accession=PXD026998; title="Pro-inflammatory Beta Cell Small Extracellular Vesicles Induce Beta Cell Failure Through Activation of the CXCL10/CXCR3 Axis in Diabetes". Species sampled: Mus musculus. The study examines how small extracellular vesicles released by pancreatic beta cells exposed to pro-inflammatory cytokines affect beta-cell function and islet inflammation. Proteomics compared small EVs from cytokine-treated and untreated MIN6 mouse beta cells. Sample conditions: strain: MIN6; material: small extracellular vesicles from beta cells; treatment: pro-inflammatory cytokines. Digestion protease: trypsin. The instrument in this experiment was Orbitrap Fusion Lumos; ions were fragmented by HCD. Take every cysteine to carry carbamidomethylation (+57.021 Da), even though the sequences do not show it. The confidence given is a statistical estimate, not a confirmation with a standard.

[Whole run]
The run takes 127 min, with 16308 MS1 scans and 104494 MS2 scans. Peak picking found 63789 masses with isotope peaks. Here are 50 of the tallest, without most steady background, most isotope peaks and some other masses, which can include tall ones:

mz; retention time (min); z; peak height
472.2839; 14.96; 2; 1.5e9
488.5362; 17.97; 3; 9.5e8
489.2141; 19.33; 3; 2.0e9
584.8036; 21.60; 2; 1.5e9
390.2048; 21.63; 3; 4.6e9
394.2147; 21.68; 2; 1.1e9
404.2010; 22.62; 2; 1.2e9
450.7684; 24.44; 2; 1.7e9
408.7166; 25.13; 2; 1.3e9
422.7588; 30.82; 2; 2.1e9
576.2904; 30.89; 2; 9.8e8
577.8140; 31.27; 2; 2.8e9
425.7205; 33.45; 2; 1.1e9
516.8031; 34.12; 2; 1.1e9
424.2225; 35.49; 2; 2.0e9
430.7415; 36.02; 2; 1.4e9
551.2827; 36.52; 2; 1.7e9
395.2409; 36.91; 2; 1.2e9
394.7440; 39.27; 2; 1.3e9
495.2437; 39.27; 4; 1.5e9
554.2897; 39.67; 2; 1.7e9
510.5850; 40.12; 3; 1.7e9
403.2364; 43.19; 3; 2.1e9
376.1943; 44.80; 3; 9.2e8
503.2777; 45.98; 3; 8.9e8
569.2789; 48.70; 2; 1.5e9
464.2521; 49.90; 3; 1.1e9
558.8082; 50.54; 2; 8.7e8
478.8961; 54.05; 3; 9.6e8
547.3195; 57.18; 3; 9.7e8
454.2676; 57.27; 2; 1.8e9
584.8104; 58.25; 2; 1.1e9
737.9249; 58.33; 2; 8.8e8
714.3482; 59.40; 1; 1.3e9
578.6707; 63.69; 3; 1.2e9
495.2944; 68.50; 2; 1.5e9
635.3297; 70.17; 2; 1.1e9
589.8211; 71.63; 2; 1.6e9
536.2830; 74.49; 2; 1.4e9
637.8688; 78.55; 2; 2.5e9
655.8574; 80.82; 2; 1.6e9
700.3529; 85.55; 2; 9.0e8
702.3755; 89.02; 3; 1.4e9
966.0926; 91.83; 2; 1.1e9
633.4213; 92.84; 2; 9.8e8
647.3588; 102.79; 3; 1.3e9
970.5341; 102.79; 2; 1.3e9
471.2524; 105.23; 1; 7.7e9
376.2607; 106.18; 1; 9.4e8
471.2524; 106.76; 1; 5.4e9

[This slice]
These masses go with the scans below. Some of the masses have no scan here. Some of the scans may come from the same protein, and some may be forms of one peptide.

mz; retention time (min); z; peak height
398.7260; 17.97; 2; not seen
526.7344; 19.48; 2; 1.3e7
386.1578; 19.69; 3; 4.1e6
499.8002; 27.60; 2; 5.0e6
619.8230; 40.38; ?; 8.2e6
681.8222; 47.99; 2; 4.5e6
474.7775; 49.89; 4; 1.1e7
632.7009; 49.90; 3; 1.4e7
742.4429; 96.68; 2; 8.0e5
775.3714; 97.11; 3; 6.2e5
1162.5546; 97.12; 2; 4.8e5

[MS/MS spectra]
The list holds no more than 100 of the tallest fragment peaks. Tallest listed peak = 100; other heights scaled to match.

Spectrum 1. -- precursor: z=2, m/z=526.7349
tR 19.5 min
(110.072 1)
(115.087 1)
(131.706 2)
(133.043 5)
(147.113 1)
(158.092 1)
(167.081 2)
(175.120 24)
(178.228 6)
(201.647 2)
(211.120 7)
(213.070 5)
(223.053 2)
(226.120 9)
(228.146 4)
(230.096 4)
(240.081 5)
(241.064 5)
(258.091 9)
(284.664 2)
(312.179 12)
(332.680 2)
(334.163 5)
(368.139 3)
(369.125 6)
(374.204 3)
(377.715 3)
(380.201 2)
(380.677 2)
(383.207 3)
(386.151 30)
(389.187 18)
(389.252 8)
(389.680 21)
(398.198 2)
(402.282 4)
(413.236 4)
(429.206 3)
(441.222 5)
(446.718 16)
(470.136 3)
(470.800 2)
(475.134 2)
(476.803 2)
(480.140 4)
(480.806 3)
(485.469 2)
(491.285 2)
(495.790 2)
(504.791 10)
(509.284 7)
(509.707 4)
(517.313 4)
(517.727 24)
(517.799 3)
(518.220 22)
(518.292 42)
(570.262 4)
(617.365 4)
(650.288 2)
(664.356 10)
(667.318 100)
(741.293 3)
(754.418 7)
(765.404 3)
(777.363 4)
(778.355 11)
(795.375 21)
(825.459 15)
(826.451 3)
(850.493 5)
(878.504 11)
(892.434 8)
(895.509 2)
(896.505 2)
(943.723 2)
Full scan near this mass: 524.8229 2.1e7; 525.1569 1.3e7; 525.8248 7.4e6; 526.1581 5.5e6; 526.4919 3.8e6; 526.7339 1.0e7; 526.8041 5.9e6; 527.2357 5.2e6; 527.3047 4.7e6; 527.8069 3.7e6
Peptide: CPQPEEHR
Conf.: 99%
Peak assignments:
- 110.072: immonium H
- 133.043: a1
- 158.092: y1-NH3
- 175.120: y1
- 226.120: PQ internal
- 230.096: a2
- 240.081: b2-H2O
- 258.091: b2
- 312.179: y2
- 334.163: y5++
- 368.139: b3-H2O
- 369.125: b3-NH3
- 386.151: b3
- 389.187: y6-H2O++
- 389.680: y6-NH3++
- 441.222: y3
- 446.718: y7++
- 517.727: precursor-H2O++
- 518.220: precursor-NH3++
- 570.262: y4
- 650.288: y5-NH3
- 667.318: y5
- 741.293: b6
- 777.363: y6-H2O
- 778.355: y6-NH3
- 795.375: y6
- 892.434: y7

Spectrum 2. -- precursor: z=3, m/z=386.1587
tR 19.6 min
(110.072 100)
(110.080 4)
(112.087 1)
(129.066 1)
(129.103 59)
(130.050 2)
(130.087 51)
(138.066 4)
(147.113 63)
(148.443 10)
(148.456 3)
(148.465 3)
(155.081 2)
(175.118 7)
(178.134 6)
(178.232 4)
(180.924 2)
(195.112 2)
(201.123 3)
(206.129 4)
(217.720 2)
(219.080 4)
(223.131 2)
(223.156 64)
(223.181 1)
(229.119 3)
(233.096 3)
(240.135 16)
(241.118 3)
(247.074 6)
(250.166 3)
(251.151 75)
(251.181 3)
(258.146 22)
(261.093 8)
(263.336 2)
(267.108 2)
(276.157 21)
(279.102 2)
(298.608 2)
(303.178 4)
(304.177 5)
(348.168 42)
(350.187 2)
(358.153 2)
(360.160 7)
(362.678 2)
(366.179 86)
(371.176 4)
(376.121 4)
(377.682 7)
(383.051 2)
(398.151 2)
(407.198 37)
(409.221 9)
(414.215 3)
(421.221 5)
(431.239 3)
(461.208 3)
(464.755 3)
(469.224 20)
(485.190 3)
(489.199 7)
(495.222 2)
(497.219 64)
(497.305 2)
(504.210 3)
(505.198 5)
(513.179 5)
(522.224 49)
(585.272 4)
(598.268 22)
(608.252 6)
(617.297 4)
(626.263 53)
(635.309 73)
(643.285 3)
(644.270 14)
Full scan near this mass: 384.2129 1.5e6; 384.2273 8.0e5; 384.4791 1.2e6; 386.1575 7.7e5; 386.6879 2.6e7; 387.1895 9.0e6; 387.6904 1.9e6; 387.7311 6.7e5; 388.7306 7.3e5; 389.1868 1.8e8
Peptide: not identified

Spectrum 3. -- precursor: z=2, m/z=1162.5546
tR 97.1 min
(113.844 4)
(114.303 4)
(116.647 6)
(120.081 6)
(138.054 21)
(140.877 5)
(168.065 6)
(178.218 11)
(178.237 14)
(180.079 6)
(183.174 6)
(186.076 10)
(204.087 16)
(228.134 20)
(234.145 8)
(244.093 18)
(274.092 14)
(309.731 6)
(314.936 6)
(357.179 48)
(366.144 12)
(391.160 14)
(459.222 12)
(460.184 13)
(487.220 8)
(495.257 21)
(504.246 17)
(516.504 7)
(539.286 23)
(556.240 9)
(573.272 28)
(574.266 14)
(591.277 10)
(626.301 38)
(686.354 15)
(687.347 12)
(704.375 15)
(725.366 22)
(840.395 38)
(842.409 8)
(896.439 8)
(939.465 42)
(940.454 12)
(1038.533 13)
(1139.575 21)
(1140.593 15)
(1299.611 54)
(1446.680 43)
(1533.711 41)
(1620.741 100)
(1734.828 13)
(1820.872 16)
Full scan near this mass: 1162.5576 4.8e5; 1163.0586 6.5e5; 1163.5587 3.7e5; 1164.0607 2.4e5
Peptide: INEFSISSFCTVVDVMNFSK
Conf.: 99%
Peak assignments:
- 120.081: immonium F
- 228.134: b2
- 234.145: y2
- 244.093: NE internal
- 357.179: b3
- 391.160: NEF internal
- 460.184: DVMN internal
- 487.220: b4-NH3
- 495.257: y4
- 504.246: b4
- 573.272: b5-H2O
- 591.277: b5
- 626.301: y5
- 686.354: b6-H2O
- 725.366: y6
- 840.395: y7
- 939.465: y8
- 1038.533: y9
- 1139.575: y10
- 1299.611: y11
- 1446.680: y12
- 1533.711: y13
- 1620.741: y14
- 1820.872: y16

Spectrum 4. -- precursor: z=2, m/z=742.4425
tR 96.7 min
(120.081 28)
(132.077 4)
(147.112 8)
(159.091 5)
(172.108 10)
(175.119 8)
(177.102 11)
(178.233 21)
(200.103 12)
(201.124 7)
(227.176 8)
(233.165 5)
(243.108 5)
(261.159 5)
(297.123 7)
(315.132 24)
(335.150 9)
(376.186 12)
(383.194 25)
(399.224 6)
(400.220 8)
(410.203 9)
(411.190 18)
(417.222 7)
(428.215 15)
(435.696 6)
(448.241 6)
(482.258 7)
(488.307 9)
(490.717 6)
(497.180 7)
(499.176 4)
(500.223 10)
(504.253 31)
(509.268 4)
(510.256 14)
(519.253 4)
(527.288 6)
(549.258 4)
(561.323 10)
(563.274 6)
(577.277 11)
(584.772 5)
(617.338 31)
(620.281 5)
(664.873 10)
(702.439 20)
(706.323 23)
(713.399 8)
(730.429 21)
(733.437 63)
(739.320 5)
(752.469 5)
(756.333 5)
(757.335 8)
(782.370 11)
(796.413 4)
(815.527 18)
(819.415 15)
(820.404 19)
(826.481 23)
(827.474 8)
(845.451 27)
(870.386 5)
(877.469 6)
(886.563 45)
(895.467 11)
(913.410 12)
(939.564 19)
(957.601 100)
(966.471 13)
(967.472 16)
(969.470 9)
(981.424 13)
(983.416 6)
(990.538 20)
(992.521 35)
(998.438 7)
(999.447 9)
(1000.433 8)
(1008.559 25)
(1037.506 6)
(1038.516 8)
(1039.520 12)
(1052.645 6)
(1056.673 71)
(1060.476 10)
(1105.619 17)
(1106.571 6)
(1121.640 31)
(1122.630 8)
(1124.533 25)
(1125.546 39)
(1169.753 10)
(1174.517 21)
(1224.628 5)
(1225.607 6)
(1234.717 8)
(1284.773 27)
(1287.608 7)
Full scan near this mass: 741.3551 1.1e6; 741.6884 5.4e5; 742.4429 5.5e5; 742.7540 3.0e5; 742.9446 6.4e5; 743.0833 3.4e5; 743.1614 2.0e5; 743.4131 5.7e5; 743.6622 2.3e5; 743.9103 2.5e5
Peptide: QADIVAALTLEVLK
Conf.: 99%
Peak assignments:
- 147.112: y1
- 172.108: a2
- 200.103: b2
- 297.123: b3-H2O
- 315.132: b3
- 399.224: ADIV internal
- 400.220: a4
- 410.203: b4-H2O
- 411.190: b4-NH3
- 428.215: b4
- 488.307: y4
- 509.268: b5-H2O
- 510.256: b5-NH3
- 527.288: b5
- 702.439: y6
- 733.437: precursor-H2O++
- 815.527: y7
- 886.563: y8
- 957.601: y9
- 1056.673: y10
- 1169.753: y11
- 1284.773: y12
Further peaks fit a co-eluting peptide: QPAGCLENQVSAFLEEICR (3+, m/z 741.02): y1 175.119, y2 335.150, y4 577.277, y5 706.323, b7 756.333, b8 870.386, y7 966.471, b9 998.438, y8 1037.506

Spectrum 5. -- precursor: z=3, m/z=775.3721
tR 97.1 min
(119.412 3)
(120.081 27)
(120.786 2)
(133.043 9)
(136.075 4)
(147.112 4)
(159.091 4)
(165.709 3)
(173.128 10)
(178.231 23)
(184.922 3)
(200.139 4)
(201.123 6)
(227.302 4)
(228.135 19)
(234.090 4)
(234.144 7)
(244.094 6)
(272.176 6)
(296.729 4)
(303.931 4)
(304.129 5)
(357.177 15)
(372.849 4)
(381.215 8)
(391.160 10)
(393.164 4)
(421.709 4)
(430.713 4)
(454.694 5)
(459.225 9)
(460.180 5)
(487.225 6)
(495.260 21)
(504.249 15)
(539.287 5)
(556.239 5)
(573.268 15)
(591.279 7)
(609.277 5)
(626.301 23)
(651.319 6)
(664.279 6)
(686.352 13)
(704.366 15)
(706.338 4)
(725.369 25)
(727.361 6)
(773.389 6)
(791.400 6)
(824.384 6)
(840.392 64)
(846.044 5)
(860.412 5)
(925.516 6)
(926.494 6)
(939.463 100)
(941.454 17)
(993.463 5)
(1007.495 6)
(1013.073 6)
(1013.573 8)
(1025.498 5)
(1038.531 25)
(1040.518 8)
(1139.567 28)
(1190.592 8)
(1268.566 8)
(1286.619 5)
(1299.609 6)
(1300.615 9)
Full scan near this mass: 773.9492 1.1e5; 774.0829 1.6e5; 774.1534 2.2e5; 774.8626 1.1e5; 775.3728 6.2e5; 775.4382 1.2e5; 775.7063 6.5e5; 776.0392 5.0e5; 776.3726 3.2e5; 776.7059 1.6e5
Same neutral mass as scan 3, in a different charge state and at about the same time. Shared peaks include that scan's y4, y5, y6, y7, y8, y9, y10 and y11.
Peptide: INEFSISSFCTVVDVMNFSK
Conf.: 99%
Peak assignments:
- 120.081: immonium F
- 133.043: immonium C(cam)
- 147.112: y1
- 173.128: SI-CO internal
- 200.139: a2
- 201.123: SI internal
- 228.135: b2
- 234.144: y2
- 244.094: NE internal
- 357.177: b3
- 381.215: y3
- 391.160: NEF internal
- 487.225: b4-NH3
- 495.260: y4
- 504.249: b4
- 573.268: b5-H2O
- 591.279: b5
- 609.277: y5-NH3
- 626.301: y5
- 686.352: b6-H2O
- 704.366: b6
- 725.369: y6
- 773.389: b7-H2O
- 791.400: b7
- 840.392: y7
- 860.412: b8-H2O
- 939.463: y8
- 1007.495: b9-H2O
- 1025.498: b9
- 1038.531: y9
- 1139.567: y10
- 1268.566: b11-H2O
- 1299.609: y11

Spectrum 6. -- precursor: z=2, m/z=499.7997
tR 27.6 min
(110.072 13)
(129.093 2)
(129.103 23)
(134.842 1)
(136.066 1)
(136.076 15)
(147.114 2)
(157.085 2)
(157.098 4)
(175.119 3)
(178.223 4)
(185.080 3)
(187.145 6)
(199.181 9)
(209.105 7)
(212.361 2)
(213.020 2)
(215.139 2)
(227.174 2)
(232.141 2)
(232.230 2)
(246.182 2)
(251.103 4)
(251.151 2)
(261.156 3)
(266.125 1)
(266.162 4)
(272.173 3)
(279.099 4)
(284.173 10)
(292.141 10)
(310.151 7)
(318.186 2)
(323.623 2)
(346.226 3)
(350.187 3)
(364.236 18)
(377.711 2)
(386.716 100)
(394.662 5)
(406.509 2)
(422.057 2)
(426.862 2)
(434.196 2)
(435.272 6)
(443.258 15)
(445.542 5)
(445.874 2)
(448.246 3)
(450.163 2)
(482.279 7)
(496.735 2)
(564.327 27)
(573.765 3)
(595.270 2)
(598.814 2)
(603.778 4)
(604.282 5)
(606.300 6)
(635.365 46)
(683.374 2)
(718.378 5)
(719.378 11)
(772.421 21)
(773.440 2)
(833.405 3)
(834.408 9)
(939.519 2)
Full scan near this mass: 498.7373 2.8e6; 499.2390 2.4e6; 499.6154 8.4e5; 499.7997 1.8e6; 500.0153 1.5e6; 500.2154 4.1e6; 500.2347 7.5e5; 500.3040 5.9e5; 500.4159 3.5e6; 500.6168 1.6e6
Peptide: LLHAGFKGR
Conf.: 99%
Peak assignments:
- 110.072: immonium H
- 175.119: y1
- 199.181: a2
- 209.105: HA internal
- 227.174: b2
- 232.141: y2
- 251.151: LH internal
- 266.125: HAG internal
- 318.186: y6++
- 346.226: b3-H2O
- 364.236: b3
- 386.716: y7++
- 435.272: b4
- 443.258: y8++
- 564.327: y5
- 635.365: y6
- 772.421: y7

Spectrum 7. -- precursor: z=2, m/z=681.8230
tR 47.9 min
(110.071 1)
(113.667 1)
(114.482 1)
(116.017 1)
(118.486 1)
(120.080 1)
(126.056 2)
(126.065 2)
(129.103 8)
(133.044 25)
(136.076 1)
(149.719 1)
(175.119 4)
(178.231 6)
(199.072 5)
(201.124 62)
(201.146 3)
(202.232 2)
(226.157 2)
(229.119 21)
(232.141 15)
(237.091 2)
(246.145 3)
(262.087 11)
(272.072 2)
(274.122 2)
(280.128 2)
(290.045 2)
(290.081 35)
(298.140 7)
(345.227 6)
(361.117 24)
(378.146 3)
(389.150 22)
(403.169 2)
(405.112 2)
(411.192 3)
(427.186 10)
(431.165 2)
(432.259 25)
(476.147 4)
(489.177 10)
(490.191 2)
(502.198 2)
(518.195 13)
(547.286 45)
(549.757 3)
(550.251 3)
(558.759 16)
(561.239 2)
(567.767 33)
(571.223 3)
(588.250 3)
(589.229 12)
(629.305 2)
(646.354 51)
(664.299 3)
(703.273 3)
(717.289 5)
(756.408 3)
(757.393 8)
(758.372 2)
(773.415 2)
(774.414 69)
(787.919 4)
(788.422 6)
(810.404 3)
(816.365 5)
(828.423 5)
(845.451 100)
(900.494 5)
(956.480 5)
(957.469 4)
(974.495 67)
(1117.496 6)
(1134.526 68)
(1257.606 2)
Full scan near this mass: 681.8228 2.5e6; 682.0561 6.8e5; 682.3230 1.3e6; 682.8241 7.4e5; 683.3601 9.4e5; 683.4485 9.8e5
Peptide: DICEAQVN[+0.9840]SLGR
Conf.: 99%
Peak assignments:
- 133.044: immonium C(cam)
- 175.119: y1
- 201.124: a2
- 229.119: b2
- 232.141: y2
- 262.087: CE-CO internal
- 272.072: CE-H2O internal
- 274.122: IC internal
- 290.081: CE internal
- 345.227: y3
- 361.117: CEA internal
- 389.150: b3
- 403.169: ICE internal
- 432.259: y4
- 489.177: CEAQ internal
- 518.195: b4
- 547.286: y5
- 558.759: y10-H2O++
- 561.239: a5
- 567.767: y10++
- 571.223: b5-H2O
- 589.229: b5
- 646.354: y6
- 717.289: b6
- 756.408: y7-H2O
- 757.393: y7-NH3
- 774.414: y7
- 816.365: b7
- 828.423: y8-NH3
- 845.451: y8
- 956.480: y9-H2O
- 957.469: y9-NH3
- 974.495: y9
- 1117.496: y10-NH3
- 1134.526: y10

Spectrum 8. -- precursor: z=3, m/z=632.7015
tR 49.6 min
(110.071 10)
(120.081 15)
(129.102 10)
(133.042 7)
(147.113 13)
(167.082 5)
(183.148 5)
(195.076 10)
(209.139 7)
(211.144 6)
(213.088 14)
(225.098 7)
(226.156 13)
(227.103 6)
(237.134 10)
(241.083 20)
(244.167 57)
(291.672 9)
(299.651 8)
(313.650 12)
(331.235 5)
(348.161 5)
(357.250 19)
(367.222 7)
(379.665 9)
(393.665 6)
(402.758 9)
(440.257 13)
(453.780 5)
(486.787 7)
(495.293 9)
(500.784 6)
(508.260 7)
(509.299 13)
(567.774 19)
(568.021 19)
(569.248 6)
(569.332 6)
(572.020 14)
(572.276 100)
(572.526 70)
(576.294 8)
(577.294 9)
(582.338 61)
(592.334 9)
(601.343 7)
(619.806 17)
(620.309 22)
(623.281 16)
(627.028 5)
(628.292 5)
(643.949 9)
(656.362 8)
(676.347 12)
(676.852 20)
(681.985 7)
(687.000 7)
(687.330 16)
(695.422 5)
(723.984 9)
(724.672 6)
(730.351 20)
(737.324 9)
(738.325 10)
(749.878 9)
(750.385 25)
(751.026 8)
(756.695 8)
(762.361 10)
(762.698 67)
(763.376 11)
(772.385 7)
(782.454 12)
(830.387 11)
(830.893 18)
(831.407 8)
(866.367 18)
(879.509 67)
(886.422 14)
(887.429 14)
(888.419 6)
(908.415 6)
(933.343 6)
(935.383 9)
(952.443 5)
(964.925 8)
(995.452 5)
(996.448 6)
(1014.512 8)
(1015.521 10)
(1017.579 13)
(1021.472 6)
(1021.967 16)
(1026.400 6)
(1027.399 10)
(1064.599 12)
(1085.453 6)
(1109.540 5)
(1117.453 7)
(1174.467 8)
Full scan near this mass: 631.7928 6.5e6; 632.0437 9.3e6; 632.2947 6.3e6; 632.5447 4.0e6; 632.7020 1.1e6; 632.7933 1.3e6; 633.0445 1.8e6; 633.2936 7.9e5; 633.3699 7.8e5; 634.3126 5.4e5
Peptide: HVGKTPIVGQPSIPGGPVR
Conf.: 90%
Peak assignments:
- 110.071: immonium H
- 209.139: a2
- 237.134: b2
- 291.672: y6++
- 367.222: b7++
- 440.257: y9++
- 500.784: b10-NH3++
- 509.299: b10++
- 582.338: y6
- 592.334: b12-H2O++
- 601.343: b12++
- 627.028: precursor-NH3+++
- 695.422: y7
- 782.454: y8
- 879.509: y9
- 1017.579: b10
- 1064.599: y11

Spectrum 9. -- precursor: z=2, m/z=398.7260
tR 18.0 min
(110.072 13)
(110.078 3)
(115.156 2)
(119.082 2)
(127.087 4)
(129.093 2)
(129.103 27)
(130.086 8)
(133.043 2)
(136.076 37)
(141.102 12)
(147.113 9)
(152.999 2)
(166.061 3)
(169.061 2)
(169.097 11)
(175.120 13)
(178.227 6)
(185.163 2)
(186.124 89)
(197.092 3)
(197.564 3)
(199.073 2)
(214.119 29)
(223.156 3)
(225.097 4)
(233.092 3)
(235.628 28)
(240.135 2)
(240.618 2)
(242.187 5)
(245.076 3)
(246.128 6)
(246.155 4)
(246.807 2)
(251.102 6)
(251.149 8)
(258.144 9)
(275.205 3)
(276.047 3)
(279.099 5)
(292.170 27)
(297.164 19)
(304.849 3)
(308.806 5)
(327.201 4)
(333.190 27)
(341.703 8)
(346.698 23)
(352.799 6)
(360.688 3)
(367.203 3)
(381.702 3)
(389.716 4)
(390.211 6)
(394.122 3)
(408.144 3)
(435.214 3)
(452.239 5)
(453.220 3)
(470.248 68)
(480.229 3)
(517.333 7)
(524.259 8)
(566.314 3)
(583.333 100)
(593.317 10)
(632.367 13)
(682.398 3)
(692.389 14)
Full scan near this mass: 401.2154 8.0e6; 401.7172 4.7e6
Peptide: NVLHSAR
Conf.: 99%
Peak assignments:
- 110.072: immonium H
- 175.120: y1
- 186.124: a2
- 197.092: b2-NH3
- 214.119: b2
- 223.156: LH-CO internal
- 225.097: HS internal
- 235.628: y4++
- 246.155: y2
- 251.149: LH internal
- 292.170: y5++
- 327.201: b3
- 333.190: y3
- 341.703: y6++
- 389.716: precursor-H2O++
- 390.211: precursor-NH3++
- 452.239: y4-H2O
- 453.220: y4-NH3
- 470.248: y4
- 583.333: y5
- 682.398: y6

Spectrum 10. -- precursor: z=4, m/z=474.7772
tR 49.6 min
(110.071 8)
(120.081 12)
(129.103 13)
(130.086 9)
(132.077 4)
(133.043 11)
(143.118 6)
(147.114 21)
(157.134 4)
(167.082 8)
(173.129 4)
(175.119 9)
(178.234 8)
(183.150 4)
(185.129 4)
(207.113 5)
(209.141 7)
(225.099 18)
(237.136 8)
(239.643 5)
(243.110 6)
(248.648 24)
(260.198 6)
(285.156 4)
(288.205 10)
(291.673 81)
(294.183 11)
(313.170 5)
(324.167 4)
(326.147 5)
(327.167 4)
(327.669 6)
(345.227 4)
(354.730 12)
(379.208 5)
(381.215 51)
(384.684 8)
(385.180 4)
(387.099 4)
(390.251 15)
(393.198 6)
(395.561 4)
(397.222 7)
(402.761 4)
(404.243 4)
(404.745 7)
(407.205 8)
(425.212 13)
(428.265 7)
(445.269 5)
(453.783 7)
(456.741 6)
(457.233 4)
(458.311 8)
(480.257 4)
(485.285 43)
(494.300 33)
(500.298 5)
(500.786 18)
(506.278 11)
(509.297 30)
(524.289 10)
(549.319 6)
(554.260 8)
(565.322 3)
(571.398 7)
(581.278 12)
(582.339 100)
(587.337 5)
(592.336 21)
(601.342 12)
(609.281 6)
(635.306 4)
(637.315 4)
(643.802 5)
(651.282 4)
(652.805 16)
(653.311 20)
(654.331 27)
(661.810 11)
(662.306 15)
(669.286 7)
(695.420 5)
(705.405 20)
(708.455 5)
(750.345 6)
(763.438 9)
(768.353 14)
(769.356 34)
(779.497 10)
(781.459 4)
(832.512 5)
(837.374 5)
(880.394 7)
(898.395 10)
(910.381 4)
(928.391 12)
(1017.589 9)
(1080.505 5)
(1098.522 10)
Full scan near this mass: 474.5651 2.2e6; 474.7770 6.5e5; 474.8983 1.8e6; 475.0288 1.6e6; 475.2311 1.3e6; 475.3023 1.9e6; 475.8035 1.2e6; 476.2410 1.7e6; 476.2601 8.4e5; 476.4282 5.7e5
The same neutral mass as scan 8, at another charge and at about the same time. Shared peaks include scan 8's b2, b10, b10++, b12++, y6, y6++ and y7.
Peptide: HVGKTPIVGQPSIPGGPVR
Conf.: 99%
Peak assignments:
- 110.071: immonium H
- 175.119: y1
- 209.141: a2
- 237.136: b2
- 285.156: VGQ internal
- 291.673: y6++
- 404.243: b4-H2O
- 428.265: y4
- 445.269: b9++
- 485.285: y5
- 500.298: b10-H2O++
- 500.786: b10-NH3++
- 506.278: b5-NH3
- 509.297: b10++
- 524.289: y11-NH3++
- 582.339: y6
- 592.336: b12-H2O++
- 601.342: b12++
- 695.420: y7
- 763.438: b16++
- 832.512: b8
- 1017.589: b10

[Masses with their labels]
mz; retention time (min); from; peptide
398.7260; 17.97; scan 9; NVLHSAR
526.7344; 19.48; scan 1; CPQPEEHR
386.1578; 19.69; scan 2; unknown
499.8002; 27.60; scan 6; LLHAGFKGR
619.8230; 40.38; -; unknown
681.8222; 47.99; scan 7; DICEAQVN[+0.9840]SLGR
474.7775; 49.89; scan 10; HVGKTPIVGQPSIPGGPVR
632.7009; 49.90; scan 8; HVGKTPIVGQPSIPGGPVR
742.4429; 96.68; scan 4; QADIVAALTLEVLK
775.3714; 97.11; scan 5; INEFSISSFCTVVDVMNFSK
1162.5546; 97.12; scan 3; INEFSISSFCTVVDVMNFSK